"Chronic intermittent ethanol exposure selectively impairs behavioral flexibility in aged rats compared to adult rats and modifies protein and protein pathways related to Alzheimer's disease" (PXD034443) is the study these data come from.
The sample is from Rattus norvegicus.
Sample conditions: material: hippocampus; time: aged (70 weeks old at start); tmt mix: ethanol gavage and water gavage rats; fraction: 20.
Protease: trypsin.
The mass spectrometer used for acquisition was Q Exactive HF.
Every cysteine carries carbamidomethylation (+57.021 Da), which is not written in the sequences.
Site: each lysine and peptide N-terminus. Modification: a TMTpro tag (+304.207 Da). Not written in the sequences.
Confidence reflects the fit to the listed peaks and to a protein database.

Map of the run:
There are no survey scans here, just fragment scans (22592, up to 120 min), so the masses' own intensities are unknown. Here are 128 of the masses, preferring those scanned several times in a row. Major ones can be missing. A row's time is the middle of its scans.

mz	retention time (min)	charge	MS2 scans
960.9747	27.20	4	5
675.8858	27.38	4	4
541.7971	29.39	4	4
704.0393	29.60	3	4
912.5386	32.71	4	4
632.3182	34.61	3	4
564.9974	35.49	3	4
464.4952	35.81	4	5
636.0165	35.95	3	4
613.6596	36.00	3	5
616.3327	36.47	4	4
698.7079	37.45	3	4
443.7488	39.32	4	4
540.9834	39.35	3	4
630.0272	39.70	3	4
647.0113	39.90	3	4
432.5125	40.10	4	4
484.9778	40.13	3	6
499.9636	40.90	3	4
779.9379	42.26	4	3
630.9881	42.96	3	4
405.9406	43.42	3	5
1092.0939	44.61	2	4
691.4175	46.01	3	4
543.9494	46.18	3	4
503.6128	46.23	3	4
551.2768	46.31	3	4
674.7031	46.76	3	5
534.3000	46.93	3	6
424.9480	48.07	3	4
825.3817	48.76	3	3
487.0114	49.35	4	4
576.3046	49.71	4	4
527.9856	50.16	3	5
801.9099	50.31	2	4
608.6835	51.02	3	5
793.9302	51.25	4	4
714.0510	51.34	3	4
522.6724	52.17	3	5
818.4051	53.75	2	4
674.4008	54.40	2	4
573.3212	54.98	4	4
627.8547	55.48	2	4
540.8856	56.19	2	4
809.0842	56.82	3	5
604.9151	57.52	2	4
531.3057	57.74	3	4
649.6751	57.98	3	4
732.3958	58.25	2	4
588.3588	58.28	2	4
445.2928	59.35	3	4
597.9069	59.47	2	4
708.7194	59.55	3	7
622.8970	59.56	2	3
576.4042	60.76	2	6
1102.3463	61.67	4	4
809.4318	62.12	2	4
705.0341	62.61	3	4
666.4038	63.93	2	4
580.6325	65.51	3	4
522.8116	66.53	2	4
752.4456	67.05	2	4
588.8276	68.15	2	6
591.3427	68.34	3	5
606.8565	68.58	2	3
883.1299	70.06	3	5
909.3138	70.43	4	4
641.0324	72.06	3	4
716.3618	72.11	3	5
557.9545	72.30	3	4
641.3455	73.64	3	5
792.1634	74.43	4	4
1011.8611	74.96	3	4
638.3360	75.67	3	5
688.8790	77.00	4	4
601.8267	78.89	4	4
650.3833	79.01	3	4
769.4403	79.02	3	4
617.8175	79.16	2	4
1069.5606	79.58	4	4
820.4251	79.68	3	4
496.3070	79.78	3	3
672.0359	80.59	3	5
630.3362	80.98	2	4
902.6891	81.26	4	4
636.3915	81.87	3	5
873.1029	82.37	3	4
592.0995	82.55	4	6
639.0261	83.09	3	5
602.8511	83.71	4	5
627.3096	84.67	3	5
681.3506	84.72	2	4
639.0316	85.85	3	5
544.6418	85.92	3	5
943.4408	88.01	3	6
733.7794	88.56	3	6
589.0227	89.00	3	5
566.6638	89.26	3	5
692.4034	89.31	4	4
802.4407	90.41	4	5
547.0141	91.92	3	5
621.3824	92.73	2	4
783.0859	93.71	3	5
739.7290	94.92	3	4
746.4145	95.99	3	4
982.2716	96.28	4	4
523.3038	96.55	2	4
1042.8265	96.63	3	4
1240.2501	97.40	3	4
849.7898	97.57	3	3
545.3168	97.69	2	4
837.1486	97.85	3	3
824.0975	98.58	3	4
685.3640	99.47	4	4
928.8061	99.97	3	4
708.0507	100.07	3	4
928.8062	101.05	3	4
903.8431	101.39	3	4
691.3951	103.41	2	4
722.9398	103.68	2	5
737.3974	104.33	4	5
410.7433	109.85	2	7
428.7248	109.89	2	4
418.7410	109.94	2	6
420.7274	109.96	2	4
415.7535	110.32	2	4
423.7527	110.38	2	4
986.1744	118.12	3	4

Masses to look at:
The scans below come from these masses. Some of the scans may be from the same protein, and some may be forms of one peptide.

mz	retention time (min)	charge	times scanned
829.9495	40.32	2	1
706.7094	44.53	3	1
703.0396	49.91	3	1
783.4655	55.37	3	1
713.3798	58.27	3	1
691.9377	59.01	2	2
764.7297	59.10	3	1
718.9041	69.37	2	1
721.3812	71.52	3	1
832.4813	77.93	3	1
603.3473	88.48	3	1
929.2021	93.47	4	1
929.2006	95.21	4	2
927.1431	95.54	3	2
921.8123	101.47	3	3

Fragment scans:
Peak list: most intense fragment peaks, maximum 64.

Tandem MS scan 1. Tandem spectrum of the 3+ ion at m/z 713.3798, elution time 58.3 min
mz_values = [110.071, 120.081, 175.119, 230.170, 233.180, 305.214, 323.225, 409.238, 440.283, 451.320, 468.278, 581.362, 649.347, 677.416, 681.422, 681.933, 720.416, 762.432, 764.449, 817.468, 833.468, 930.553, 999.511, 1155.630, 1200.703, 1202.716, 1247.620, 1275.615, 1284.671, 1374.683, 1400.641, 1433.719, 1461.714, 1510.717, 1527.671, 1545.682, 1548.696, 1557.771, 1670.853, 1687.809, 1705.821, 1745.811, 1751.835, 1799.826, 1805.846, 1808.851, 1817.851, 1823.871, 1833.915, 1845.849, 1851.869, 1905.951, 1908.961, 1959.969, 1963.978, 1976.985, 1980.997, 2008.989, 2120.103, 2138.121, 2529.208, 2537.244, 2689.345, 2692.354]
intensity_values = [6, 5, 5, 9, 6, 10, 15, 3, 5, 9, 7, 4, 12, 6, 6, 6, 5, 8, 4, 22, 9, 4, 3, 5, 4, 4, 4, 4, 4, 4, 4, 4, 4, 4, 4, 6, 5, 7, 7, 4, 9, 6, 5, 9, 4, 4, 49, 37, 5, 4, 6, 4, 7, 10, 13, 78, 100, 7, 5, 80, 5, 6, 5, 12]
Proposed peptides:
1. YLSGEENGVVSPEK with a sodium ion in place of a proton (+21.982 Da); the site is not settled, 40%
Protein: 1-phosphatidylinositol 4,5-bisphosphate phosphodiesterase beta-1 (Plcb1, P10687), if the peptide is right
Fragment annotation:
* 305.214 = whole tag
* 440.283 = a1
* 451.320 = y1
* 468.278 = b1
* 581.362 = b2
* 677.416 = y3
* 764.449 = y4
* 1247.620 = a9
* 1275.615 = b9
* 1284.671 = y9
* 1374.683 = b10
* 1433.719 = a11
* 1461.714 = b11
* 1557.771 = y12
* 1670.853 = y13
* 1687.809 = b13
* 2138.121 = parent

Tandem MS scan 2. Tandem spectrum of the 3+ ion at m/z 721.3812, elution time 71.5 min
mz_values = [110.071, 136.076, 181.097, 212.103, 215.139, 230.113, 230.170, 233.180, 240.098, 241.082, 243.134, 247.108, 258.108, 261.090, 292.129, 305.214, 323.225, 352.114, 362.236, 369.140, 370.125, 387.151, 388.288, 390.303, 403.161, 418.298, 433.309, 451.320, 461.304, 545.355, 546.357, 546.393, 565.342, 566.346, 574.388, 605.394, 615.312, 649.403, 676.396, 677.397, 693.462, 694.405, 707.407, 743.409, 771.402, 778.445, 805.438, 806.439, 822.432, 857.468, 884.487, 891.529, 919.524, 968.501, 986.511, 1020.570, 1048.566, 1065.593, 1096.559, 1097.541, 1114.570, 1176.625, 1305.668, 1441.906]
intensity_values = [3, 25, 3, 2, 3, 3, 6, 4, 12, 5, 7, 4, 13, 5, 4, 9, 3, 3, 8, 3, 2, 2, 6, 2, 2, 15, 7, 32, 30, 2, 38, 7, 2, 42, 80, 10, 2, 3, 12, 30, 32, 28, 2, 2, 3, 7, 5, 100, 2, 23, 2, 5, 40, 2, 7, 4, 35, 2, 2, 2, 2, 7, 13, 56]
Proposed peptides:
1. LQMELEQEYQDK, 99%
Protein: 1-phosphatidylinositol 4,5-bisphosphate phosphodiesterase beta-1 (Plcb1, P10687)
Fragment annotation:
* 136.076 = imm(Y)
* 215.139 = internal EL-28
* 230.113 = internal EQ-28
* 240.098 = internal EQ-18
* 243.134 = internal EL
* 258.108 = internal EQ
* 261.090 = internal ME
* 292.129 = internal YQ
* 305.214 = whole tag
* 369.140 = internal EQE-18
* 387.151 = internal EQE
* 390.303 = a1
* 418.298 = b1
* 433.309 = y1-18
* 451.320 = y1
* 546.357 = b2
* 566.346 = y2
* 649.403 = a3
* 676.396 = y3-18
* 677.397 = b3
* 694.405 = y3
* 778.445 = a4
* 806.439 = b4
* 857.468 = y4
* 891.529 = a5
* 919.524 = b5
* 968.501 = y5-18
* 986.511 = y5
* 1020.570 = a6
* 1048.566 = b6
* 1096.559 = y6-18
* 1097.541 = y6-17
* 1114.570 = y6
* 1176.625 = b7
* 1305.668 = b8

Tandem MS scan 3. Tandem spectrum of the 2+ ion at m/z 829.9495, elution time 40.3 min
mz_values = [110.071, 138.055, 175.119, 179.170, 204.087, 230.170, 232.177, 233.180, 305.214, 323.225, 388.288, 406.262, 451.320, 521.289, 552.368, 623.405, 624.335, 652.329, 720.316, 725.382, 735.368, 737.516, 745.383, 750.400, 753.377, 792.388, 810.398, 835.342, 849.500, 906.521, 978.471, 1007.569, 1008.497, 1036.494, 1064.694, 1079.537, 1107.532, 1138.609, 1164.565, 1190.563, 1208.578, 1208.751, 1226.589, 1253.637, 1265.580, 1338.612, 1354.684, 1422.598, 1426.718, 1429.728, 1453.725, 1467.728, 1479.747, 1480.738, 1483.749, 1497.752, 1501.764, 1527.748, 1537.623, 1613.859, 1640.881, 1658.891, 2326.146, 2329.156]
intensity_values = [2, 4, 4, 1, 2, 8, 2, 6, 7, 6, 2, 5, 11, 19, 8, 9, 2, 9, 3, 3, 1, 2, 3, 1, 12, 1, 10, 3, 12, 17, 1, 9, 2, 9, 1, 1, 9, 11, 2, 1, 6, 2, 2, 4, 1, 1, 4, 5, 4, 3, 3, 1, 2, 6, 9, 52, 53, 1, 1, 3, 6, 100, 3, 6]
Proposed peptides:
1. TDMTGPEATK, 99%
Protein: Carbonyl reductase (NADPH) (Cbr1l2, A0A0G2K658)
Fragment annotation:
* 305.214 = whole tag
* 406.262 = b1
* 451.320 = y1
* 521.289 = b2
* 552.368 = y2
* 623.405 = y3
* 624.335 = a3
* 652.329 = b3
* 725.382 = a4
* 735.368 = b4-18
* 753.377 = b4
* 792.388 = b5-18
* 810.398 = b5
* 849.500 = y5
* 906.521 = y6
* 1007.569 = y7
* 1008.497 = a7
* 1036.494 = b7
* 1079.537 = a8
* 1107.532 = b8
* 1138.609 = y8
* 1190.563 = b9-18
* 1208.578 = b9
* 1253.637 = y9
* 1658.891 = parent
Likely co-fragmented peptide: KIVDSGVQTDDEETADR (3+, m/z 829.43): y1 175.119, y6 720.316, y7 835.342, b4 1064.694, b6 1208.751, y13 1422.598, y14 1537.623

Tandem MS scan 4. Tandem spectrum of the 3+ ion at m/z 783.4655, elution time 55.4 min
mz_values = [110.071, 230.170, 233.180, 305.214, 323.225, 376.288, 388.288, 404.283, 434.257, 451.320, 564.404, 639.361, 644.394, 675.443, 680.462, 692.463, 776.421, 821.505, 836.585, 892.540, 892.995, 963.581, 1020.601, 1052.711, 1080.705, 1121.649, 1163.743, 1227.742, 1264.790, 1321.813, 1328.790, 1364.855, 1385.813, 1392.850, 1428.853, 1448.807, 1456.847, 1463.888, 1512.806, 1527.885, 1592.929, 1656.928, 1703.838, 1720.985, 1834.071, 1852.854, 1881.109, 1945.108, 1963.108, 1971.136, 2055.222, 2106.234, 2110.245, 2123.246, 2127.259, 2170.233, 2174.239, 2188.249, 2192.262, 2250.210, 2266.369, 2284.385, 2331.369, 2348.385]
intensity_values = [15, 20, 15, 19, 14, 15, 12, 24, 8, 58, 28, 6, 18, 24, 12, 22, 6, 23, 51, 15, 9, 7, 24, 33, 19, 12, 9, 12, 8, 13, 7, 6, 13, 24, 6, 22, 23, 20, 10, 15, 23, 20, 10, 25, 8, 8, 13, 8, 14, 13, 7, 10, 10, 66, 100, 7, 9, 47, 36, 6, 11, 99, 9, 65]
Proposed peptides:
1. VKPFM(+15.99)TGAAEQIK, 99%
Protein: Translationally-controlled tumor protein (Tpt1, P63029)
Fragment annotation:
* 305.214 = whole tag
* 376.288 = a1
* 404.283 = b1
* 451.320 = y1
* 564.404 = y2
* 692.463 = y3
* 821.505 = y4
* 836.585 = b2
* 892.540 = y5
* 892.995 = b11^2
* 963.581 = y6
* 1020.601 = y7
* 1052.711 = a4
* 1080.705 = b4
* 1121.649 = y8
* 1163.743 = b5-64
* 1227.742 = b5
* 1264.790 = b6-64
* 1321.813 = b7-64
* 1328.790 = b6
* 1385.813 = b7
* 1392.850 = b8-64
* 1428.853 = a8
* 1448.807 = y11-64
* 1456.847 = b8
* 1463.888 = b9-64
* 1512.806 = y11
* 1527.885 = b9
* 1592.929 = b10-64
* 1656.928 = b10
* 1720.985 = b11-64
* 1834.071 = b12-64
* 1881.109 = y12-64
* 1945.108 = y12
* 2348.385 = parent

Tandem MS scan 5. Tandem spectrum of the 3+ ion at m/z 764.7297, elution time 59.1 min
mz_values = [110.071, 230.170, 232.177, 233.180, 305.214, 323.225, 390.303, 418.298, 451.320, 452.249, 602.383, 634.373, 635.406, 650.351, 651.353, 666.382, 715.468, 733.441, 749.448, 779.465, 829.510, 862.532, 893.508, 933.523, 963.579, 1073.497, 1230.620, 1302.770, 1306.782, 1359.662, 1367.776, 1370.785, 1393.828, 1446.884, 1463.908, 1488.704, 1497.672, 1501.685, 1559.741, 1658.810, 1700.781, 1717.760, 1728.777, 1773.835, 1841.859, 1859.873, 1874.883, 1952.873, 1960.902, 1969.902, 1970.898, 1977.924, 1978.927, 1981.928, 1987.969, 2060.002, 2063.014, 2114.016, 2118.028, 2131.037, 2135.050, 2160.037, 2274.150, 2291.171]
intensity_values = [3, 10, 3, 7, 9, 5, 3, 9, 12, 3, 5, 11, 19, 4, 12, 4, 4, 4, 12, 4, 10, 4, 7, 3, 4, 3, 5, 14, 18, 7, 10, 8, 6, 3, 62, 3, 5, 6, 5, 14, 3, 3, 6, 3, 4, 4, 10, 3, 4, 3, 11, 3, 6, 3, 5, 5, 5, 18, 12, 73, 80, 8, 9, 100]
Proposed peptides:
1. LTDVAEECQNNQLK + a sodium ion in place of a proton (+21.982 Da) (site open), 40%
Protein: 1-phosphatidylinositol 4,5-bisphosphate phosphodiesterase beta-1 (Plcb1, P10687), if the peptide is right
Fragment annotation:
* 305.214 = whole tag
* 390.303 = a1
* 418.298 = b1
* 451.320 = y1
* 634.373 = b3
* 733.441 = b4
* 933.523 = b6
* 1359.662 = y8
* 1488.704 = y9
* 1559.741 = y10
* 1658.810 = y11
* 1700.781 = a12
* 1728.777 = b12
* 1773.835 = y12
* 1841.859 = b13
* 1874.883 = y13

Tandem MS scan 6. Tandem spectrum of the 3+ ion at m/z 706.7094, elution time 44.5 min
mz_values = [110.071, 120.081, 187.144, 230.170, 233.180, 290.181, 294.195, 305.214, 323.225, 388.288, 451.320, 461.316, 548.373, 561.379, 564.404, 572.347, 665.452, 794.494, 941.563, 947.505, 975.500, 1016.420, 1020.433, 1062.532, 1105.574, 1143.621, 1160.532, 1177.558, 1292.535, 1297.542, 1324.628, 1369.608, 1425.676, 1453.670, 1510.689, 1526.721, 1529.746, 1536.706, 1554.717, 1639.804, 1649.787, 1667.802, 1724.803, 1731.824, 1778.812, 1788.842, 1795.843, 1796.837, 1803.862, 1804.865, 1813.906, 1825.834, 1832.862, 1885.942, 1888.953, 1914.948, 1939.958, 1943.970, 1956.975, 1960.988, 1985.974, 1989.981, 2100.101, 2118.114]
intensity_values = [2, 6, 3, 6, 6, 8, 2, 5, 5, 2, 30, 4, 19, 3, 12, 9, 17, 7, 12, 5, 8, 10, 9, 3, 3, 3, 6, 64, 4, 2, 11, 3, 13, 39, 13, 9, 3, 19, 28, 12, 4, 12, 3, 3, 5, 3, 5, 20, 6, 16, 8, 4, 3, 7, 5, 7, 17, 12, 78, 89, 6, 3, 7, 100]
Proposed peptides:
1. RQPCESDFETIK, 99%
Protein: non-specific serine/threonine protein kinase (Mast3, A0A8I6A5R8)
Fragment annotation:
* 120.081 = imm(F)
* 305.214 = whole tag
* 451.320 = y1
* 461.316 = b1
* 561.379 = a2
* 564.404 = y2
* 572.347 = b2-17
* 665.452 = y3
* 794.494 = y4
* 941.563 = y5
* 947.505 = a5
* 975.500 = b5
* 1062.532 = b6
* 1143.621 = y7
* 1160.532 = b7-17
* 1177.558 = b7
* 1324.628 = b8
* 1425.676 = a9
* 1453.670 = b9
* 1526.721 = a10
* 1529.746 = y10
* 1536.706 = b10-18
* 1554.717 = b10
* 1639.804 = y11-18
* 1649.787 = b11-18
* 1667.802 = b11
* 2118.114 = parent

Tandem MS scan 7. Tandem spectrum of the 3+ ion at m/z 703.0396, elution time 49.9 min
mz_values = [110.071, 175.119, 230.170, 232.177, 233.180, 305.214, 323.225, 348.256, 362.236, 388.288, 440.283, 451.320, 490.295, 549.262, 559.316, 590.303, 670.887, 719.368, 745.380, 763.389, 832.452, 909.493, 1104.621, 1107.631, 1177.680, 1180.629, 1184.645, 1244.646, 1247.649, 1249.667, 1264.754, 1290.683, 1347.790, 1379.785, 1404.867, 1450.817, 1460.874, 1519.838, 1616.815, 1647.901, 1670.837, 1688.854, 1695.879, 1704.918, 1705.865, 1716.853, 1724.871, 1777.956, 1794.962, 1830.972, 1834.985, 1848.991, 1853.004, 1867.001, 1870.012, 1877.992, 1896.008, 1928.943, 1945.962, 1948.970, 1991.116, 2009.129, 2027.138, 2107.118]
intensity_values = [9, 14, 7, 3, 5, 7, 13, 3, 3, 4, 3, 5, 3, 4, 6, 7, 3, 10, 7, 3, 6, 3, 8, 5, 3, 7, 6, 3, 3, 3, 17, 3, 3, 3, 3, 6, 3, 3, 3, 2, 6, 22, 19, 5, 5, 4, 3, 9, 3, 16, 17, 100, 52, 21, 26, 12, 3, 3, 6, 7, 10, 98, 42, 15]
Proposed peptides:
1. GQS(+79.97)ADKLGLGTSER, 99%
Protein: non-specific serine/threonine protein kinase (Mast3, A0A8I6A5R8)
Fragment annotation:
* 175.119 = y1
* 305.214 = whole tag
* 362.236 = b1
* 490.295 = b2
* 549.262 = y5
* 559.316 = b3-98
* 719.368 = y7
* 745.380 = b5-98
* 832.452 = y8
* 1177.680 = b6-98
* 1264.754 = y9
* 1347.790 = b8-98
* 1379.785 = y10
* 1450.817 = y11
* 1460.874 = b9-98
* 1519.838 = y12-98
* 1647.901 = y13-98

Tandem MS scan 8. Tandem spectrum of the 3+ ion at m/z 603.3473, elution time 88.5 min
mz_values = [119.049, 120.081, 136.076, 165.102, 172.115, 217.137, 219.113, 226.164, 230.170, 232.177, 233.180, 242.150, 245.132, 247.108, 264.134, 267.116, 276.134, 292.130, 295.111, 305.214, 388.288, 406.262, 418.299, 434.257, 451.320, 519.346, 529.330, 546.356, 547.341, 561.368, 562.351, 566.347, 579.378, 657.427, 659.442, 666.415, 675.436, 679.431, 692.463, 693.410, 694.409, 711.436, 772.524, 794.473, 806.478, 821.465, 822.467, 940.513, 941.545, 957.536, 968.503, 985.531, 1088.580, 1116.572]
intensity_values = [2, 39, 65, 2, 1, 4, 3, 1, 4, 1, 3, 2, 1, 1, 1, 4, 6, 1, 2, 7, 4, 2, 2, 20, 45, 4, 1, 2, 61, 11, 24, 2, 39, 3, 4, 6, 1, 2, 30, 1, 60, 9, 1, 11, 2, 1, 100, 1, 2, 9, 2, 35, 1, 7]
Proposed peptides:
1. ELFQYMLQK, 99%
Protein: Alpha-tubulin N-acetyltransferase 1 (Atat1, Q6MG11)
Fragment annotation:
* 120.081 = imm(F)
* 136.076 = imm(Y)
* 217.137 = internal ML-28
* 226.164 = y1^2
* 242.150 = internal LQ
* 245.132 = internal ML
* 264.134 = internal QY-28
* 267.116 = internal YM-28
* 276.134 = internal FQ
* 292.130 = internal QY
* 295.111 = internal YM
* 305.214 = whole tag
* 406.262 = a1
* 434.257 = b1
* 451.320 = y1
* 519.346 = a2
* 529.330 = b2-18
* 547.341 = b2
* 561.368 = y2-18
* 562.351 = y2-17
* 579.378 = y2
* 666.415 = a3
* 675.436 = y3-17
* 692.463 = y3
* 694.409 = b3
* 794.473 = a4
* 806.478 = y4-17
* 822.467 = b4
* 957.536 = a5
* 968.503 = b5-17
* 985.531 = b5
* 1088.580 = a6
* 1116.572 = b6

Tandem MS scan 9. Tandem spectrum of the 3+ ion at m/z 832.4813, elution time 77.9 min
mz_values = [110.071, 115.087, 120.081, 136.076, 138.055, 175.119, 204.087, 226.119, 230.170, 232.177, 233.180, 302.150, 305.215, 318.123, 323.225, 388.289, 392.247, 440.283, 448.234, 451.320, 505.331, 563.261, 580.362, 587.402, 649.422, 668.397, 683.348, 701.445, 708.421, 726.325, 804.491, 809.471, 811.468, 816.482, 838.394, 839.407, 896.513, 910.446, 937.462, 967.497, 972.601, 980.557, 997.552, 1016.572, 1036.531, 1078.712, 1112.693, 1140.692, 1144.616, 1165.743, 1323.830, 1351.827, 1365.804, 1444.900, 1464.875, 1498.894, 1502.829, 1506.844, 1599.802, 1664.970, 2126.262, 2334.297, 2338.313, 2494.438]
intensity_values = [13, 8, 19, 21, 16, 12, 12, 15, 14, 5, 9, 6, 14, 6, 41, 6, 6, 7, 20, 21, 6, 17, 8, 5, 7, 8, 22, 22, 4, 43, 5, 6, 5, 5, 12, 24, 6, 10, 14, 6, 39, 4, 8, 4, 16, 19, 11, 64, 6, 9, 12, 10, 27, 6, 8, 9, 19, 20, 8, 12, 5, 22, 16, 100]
Proposed peptides:
1. KLLDSWFTSTQEK, 90%
Protein: Protein jagunal homolog 1 (Jagn1, Q4KM64)
Fragment annotation:
* 120.081 = imm(F)
* 305.215 = whole tag
* 451.320 = y1
* 580.362 = y2
* 708.421 = y3
* 809.471 = y4
* 997.552 = y6
* 1078.712 = b4
* 1144.616 = y7
* 1165.743 = b5
* 1323.830 = a6
* 1351.827 = b6
* 1498.894 = b7

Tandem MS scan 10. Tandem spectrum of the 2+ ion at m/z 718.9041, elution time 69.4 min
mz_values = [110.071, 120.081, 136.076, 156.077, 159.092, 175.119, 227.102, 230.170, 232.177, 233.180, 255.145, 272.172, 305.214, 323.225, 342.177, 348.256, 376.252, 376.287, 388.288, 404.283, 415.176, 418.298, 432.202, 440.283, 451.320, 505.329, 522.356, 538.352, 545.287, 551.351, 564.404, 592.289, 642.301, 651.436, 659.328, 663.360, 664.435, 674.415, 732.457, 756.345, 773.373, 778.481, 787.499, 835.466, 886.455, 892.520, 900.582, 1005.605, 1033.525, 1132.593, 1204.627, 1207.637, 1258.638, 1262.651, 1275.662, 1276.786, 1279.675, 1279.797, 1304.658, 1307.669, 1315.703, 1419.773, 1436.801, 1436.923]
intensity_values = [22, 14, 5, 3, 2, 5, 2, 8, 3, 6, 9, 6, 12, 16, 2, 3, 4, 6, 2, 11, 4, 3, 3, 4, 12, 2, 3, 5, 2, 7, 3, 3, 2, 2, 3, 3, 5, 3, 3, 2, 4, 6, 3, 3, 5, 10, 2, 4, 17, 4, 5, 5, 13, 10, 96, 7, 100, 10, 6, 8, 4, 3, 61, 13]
Proposed peptides:
1. VFLNNLCPR, 99%
Protein: 1-phosphatidylinositol 4,5-bisphosphate phosphodiesterase beta-1 (Plcb1, P10687)
Fragment annotation:
* 120.081 = imm(F)
* 175.119 = y1
* 255.145 = y2-17
* 272.172 = y2
* 305.214 = whole tag
* 342.177 = internal LNN
* 376.287 = a1
* 404.283 = b1
* 415.176 = y3-17
* 432.202 = y3
* 545.287 = y4
* 551.351 = b2
* 642.301 = y5-17
* 659.328 = y5
* 664.435 = b3
* 756.345 = y6-17
* 773.373 = y6
* 778.481 = b4
* 886.455 = y7
* 892.520 = b5
* 1005.605 = b6
* 1033.525 = y8
* 1436.801 = parent

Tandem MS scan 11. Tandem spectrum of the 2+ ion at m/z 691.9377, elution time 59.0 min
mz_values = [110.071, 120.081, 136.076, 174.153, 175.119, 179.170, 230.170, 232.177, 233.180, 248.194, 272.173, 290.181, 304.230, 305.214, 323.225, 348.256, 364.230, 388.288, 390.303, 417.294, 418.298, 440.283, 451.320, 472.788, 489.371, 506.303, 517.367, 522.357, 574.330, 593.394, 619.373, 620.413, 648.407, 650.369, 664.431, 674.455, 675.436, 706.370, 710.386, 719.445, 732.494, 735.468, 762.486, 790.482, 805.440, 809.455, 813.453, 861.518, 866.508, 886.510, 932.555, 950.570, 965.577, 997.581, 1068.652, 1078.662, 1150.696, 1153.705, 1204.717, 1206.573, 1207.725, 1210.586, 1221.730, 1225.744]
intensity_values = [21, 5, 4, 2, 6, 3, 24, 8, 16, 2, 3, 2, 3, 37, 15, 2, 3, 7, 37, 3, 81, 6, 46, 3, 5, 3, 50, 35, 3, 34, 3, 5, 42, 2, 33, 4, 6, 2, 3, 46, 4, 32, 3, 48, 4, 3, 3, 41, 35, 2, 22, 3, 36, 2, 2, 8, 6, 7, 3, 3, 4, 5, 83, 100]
Proposed peptides:
1. IVMAAAAK, 99%
Protein: Aldehyde dehydrogenase family 3 member B1 (Aldh3b1, Q5XI42) (or a close relative)
Fragment annotation:
* 305.214 = whole tag
* 390.303 = a1
* 418.298 = b1
* 451.320 = y1
* 489.371 = a2
* 517.367 = b2
* 522.357 = y2
* 593.394 = y3
* 620.413 = a3
* 648.407 = b3
* 664.431 = y4
* 719.445 = b4
* 735.468 = y5
* 762.486 = a5
* 790.482 = b5
* 861.518 = b6
* 866.508 = y6
* 932.555 = b7
* 965.577 = y7

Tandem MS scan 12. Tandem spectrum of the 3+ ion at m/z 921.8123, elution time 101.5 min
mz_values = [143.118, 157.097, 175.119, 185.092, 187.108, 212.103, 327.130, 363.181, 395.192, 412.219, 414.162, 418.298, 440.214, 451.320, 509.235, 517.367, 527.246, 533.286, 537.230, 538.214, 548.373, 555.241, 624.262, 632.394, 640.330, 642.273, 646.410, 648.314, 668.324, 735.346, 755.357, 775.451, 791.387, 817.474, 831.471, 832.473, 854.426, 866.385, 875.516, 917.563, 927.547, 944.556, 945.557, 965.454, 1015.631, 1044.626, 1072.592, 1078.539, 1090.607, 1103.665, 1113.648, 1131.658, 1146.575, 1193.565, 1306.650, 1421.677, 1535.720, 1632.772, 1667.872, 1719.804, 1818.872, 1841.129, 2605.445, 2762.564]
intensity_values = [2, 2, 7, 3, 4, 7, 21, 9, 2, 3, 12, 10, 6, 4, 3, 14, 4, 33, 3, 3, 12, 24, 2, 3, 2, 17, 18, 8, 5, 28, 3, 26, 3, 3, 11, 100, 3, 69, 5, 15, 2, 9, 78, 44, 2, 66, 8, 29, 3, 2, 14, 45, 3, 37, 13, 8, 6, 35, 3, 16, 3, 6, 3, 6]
Proposed peptides:
1. LVEEGIVSPNDLDLVMSDGLGMR, 99%
Protein: Lambda-crystallin homolog (Cryl1, Q811X6)
Fragment annotation:
* 157.097 = internal SP-28
* 175.119 = y1
* 185.092 = internal SP
* 187.108 = internal VS
* 212.103 = internal PN
* 327.130 = internal PND
* 363.181 = y3
* 414.162 = internal SPND
* 418.298 = b1
* 440.214 = internal PNDL
* 517.367 = b2
* 533.286 = y5
* 555.241 = internal PNDLD
* 646.410 = b3
* 648.314 = y6
* 668.324 = internal PNDLDL
* 735.346 = y7
* 775.451 = b4
* 832.473 = b5
* 866.385 = y8
* 917.563 = a6
* 927.547 = b6-18
* 945.557 = b6
* 965.454 = y9
* 1044.626 = b7
* 1078.539 = y10
* 1103.665 = a8
* 1113.648 = b8-18
* 1131.658 = b8
* 1193.565 = y11
* 1306.650 = y12
* 1421.677 = y13
* 1535.720 = y14
* 1632.772 = y15
* 1667.872 = b13-18
* 1719.804 = y16
* 1818.872 = y17

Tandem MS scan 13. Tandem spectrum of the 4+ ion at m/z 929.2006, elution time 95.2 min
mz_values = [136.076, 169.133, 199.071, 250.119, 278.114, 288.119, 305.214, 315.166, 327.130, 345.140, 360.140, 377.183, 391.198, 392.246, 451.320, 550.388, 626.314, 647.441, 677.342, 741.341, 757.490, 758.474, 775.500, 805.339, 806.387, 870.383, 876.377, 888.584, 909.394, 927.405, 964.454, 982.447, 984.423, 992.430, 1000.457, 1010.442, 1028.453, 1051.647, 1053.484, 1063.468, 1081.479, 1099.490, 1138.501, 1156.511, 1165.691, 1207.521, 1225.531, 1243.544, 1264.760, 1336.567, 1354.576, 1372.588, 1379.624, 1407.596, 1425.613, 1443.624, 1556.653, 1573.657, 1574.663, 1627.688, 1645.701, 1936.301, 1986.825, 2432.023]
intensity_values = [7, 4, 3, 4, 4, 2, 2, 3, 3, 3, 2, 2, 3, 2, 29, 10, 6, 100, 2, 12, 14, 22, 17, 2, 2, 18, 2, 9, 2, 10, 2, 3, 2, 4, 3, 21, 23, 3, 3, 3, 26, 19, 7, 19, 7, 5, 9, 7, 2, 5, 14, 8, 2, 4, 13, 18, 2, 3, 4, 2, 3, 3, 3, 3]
Proposed peptides:
1. SSM(+15.99)DEGTAGSEAMATEEMSNLVNYIQPVK, 99%
Protein: 1-phosphatidylinositol 4,5-bisphosphate phosphodiesterase beta-1 (Plcb1, P10687)
Fragment annotation:
* 136.076 = imm(Y)
* 250.119 = internal NY-28
* 278.114 = internal NY
* 288.119 = internal EGT
* 305.214 = whole tag
* 315.166 = internal SNL
* 345.140 = internal AGSE
* 360.140 = internal TEE
* 377.183 = internal VNY
* 391.198 = internal NYI
* 392.246 = b1
* 451.320 = y1
* 550.388 = y2
* 626.314 = b3
* 647.441 = y3
* 677.342 = b4-64
* 741.341 = b4
* 757.490 = y4-18
* 758.474 = y4-17
* 775.500 = y4
* 806.387 = b5-64
* 870.383 = b5
* 888.584 = y5
* 909.394 = b6-18
* 927.405 = b6
* 964.454 = b7-64
* 1000.457 = a7
* 1010.442 = b7-18
* 1028.453 = b7
* 1051.647 = y6
* 1081.479 = b8-18
* 1099.490 = b8
* 1138.501 = b9-18
* 1156.511 = b9
* 1165.691 = y7
* 1225.531 = b10-18
* 1243.544 = b10
* 1264.760 = y8
* 1354.576 = b11-18
* 1372.588 = b11
* 1379.624 = b12-64
* 1425.613 = b12-18
* 1443.624 = b12
* 1556.653 = b13-18
* 1574.663 = b13
* 1627.688 = b14-18
* 1645.701 = b14
* 1986.825 = b17-18
* 2432.023 = b21-18

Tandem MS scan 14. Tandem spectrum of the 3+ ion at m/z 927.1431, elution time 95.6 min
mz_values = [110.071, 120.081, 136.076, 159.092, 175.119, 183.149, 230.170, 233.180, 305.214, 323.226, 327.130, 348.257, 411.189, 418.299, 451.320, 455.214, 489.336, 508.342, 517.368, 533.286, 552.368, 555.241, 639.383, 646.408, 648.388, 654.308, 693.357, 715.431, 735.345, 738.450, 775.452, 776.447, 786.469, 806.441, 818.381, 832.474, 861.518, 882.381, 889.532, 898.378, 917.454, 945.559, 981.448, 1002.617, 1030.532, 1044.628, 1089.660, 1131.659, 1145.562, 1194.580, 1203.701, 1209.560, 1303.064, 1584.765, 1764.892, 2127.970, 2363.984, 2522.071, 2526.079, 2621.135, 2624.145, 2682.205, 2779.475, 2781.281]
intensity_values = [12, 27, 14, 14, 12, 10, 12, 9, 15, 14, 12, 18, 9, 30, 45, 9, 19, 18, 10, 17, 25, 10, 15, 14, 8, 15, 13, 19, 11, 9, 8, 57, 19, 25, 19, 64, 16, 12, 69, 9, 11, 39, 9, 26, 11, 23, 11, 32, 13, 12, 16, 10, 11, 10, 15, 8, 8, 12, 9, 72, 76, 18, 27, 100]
Compared with scan 12, the neutral mass is about 15.99 Da heavier. Recurring here: scan 12's b4, b5, b6, b7, b8, y1, y5 and y7. Shifted by that mass: that scan's y8 to 882.381, y9 to 981.448, y11 to 1209.560.
Proposed peptides:
1. LVEEGIVSPNDLDLVM(+15.99)SDGLGMR, 99%
Protein: Lambda-crystallin homolog (Cryl1, Q811X6)
Fragment annotation:
* 175.119 = y1
* 305.214 = whole tag
* 327.130 = internal PND
* 418.299 = b1
* 517.368 = b2
* 533.286 = y5
* 555.241 = internal PNDLD
* 646.408 = b3
* 735.345 = y7
* 775.452 = b4
* 818.381 = y8-64
* 832.474 = b5
* 882.381 = y8
* 917.454 = y9-64
* 945.559 = b6
* 981.448 = y9
* 1030.532 = y10-64
* 1044.628 = b7
* 1131.659 = b8
* 1145.562 = y11-64
* 1209.560 = y11
* 1584.765 = y15-64

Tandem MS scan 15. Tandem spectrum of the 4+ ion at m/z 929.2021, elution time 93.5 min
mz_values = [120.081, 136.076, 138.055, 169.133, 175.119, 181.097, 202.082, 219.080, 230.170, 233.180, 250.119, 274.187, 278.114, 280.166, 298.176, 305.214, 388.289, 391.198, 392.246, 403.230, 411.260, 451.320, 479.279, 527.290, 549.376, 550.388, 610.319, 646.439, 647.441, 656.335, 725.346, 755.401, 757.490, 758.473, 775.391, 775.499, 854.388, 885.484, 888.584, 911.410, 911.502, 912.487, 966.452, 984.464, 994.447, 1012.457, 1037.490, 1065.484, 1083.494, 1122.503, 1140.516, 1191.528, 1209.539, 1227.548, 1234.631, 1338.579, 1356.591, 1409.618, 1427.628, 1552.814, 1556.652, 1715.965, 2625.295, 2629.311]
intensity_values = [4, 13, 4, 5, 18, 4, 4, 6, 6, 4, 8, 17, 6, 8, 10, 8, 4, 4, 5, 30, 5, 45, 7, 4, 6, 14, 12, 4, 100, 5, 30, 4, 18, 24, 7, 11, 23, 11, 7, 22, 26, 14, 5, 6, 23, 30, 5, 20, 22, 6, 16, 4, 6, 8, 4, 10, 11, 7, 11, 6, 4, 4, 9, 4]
The same precursor as scan 13, but 2 min earlier. A modification may sit on another residue here, which would move the fragments between the two sites. Recurring here: that scan's b1, y1, y2, y3, y4 and y5.
Proposed peptides:
1. SSMDEGTAGSEAM(+15.99)ATEEMSNLVNYIQPVK, 55%
2. SSMDEGTAGSEAMATEEM(+15.99)SNLVNYIQPVK, 40%
Localization is not certain.
Protein: 1-phosphatidylinositol 4,5-bisphosphate phosphodiesterase beta-1 (Plcb1, P10687)
Fragment annotation for the first candidate:
* 136.076 = imm(Y)
* 202.082 = internal SN
* 219.080 = internal SM
* 250.119 = internal NY-28
* 278.114 = internal NY
* 305.214 = whole tag
* 391.198 = internal NYI
* 392.246 = b1
* 451.320 = y1
* 479.279 = b2
* 550.388 = y2
* 610.319 = b3
* 647.441 = y3
* 725.346 = b4
* 757.490 = y4-18
* 758.473 = y4-17
* 775.499 = y4
* 854.388 = b5
* 888.584 = y5
* 911.410 = b6
* 984.464 = a7
* 994.447 = b7-18
* 1012.457 = b7
* 1065.484 = b8-18
* 1083.494 = b8
* 1122.503 = b9-18
* 1140.516 = b9
* 1209.539 = b10-18
* 1227.548 = b10
* 1338.579 = b11-18
* 1356.591 = b11
* 1409.618 = b12-18
* 1427.628 = b12
* 1556.652 = b13-18

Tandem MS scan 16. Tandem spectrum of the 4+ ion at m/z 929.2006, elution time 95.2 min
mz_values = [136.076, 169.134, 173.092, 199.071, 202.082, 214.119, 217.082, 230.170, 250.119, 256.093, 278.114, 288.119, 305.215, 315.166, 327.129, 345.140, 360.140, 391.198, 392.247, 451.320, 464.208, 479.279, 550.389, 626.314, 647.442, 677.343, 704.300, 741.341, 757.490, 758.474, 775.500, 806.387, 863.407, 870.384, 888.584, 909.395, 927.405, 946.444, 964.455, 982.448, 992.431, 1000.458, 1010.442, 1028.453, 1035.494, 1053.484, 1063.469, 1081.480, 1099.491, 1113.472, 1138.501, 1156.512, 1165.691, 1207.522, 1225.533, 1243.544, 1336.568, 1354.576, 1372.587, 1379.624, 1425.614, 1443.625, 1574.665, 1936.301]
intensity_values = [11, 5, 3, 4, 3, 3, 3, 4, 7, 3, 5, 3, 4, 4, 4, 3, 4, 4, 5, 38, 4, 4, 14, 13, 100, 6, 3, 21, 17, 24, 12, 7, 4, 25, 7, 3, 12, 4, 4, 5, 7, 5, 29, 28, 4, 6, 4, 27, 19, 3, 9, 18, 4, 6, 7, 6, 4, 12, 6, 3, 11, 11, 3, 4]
Same precursor as scan 13 and at about the same time. Shared peaks include scan 13's b12, b13, y1, y2, y3, y4, y5 and y7.
Proposed peptides:
1. SSM(+15.99)DEGTAGSEAMATEEMSNLVNYIQPVK, 99%
Protein: 1-phosphatidylinositol 4,5-bisphosphate phosphodiesterase beta-1 (Plcb1, P10687)
Fragment annotation:
* 136.076 = imm(Y)
* 173.092 = internal TA
* 199.071 = internal SE-18
* 202.082 = internal SN
* 214.119 = internal VN
* 217.082 = internal SE
* 250.119 = internal NY-28
* 278.114 = internal NY
* 288.119 = internal EGT
* 305.215 = whole tag
* 315.166 = internal SNL
* 345.140 = internal AGSE
* 360.140 = internal TEE
* 391.198 = internal NYI
* 392.247 = b1
* 451.320 = y1
* 479.279 = b2
* 550.389 = y2
* 626.314 = b3
* 647.442 = y3
* 677.343 = b4-64
* 741.341 = b4
* 757.490 = y4-18
* 758.474 = y4-17
* 775.500 = y4
* 806.387 = b5-64
* 863.407 = b6-64
* 870.384 = b5
* 888.584 = y5
* 909.395 = b6-18
* 927.405 = b6
* 964.455 = b7-64
* 1000.458 = a7
* 1010.442 = b7-18
* 1028.453 = b7
* 1035.494 = b8-64
* 1081.480 = b8-18
* 1099.491 = b8
* 1138.501 = b9-18
* 1156.512 = b9
* 1165.691 = y7
* 1225.533 = b10-18
* 1243.544 = b10
* 1354.576 = b11-18
* 1372.587 = b11
* 1379.624 = b12-64
* 1425.614 = b12-18
* 1443.625 = b12
* 1574.665 = b13

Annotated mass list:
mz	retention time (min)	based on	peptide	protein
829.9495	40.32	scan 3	TDMTGPEATK	Cbr1l2
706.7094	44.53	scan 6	RQPCESDFETIK	Mast3
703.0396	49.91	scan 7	GQS(+79.97)ADKLGLGTSER	Mast3
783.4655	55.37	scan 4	VKPFM(+15.99)TGAAEQIK	Tpt1
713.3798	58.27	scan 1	YLSGEENGVVSPEK with a sodium ion in place of a proton (+21.982 Da) (unlocalised) (only a guess)	Plcb1, if the peptide is right
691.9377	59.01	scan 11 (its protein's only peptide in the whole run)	IVMAAAAK	Aldh3b1 (or a close relative) (rests on one peptide)
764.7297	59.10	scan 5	LTDVAEECQNNQLK with a sodium ion in place of a proton (+21.982 Da); the site is not settled (only a guess)	Plcb1, if the peptide is right
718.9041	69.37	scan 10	VFLNNLCPR	Plcb1
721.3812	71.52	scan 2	LQMELEQEYQDK	Plcb1
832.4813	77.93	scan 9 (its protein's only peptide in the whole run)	KLLDSWFTSTQEK	Jagn1 (rests on one peptide)
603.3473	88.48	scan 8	ELFQYMLQK	Atat1
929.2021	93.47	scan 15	SSMDEGTAGSEAM(+15.99)ATEEMSNLVNYIQPVK (site uncertain)	Plcb1
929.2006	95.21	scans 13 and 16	SSM(+15.99)DEGTAGSEAMATEEMSNLVNYIQPVK	Plcb1
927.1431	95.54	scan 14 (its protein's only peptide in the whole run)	LVEEGIVSPNDLDLVM(+15.99)SDGLGMR	Cryl1 (rests on one peptide)
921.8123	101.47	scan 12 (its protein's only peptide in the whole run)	LVEEGIVSPNDLDLVMSDGLGMR	Cryl1 (rests on one peptide)

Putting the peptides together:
- Scans 2, 10, 13, 15 and 16: 3 peptides of 1-phosphatidylinositol 4,5-bisphosphate phosphodiesterase beta-1 (Plcb1, P10687). These scans cover residues 214-222, 523-551 and 1142-1153 of its 1216 residues. Scans 1 and 5 may belong here too.
- Scans 6 and 7: 2 peptides of non-specific serine/threonine protein kinase (Mast3, A0A8I6A5R8). These scans cover residues 391-402 and 1244-1257 of its 1330 residues.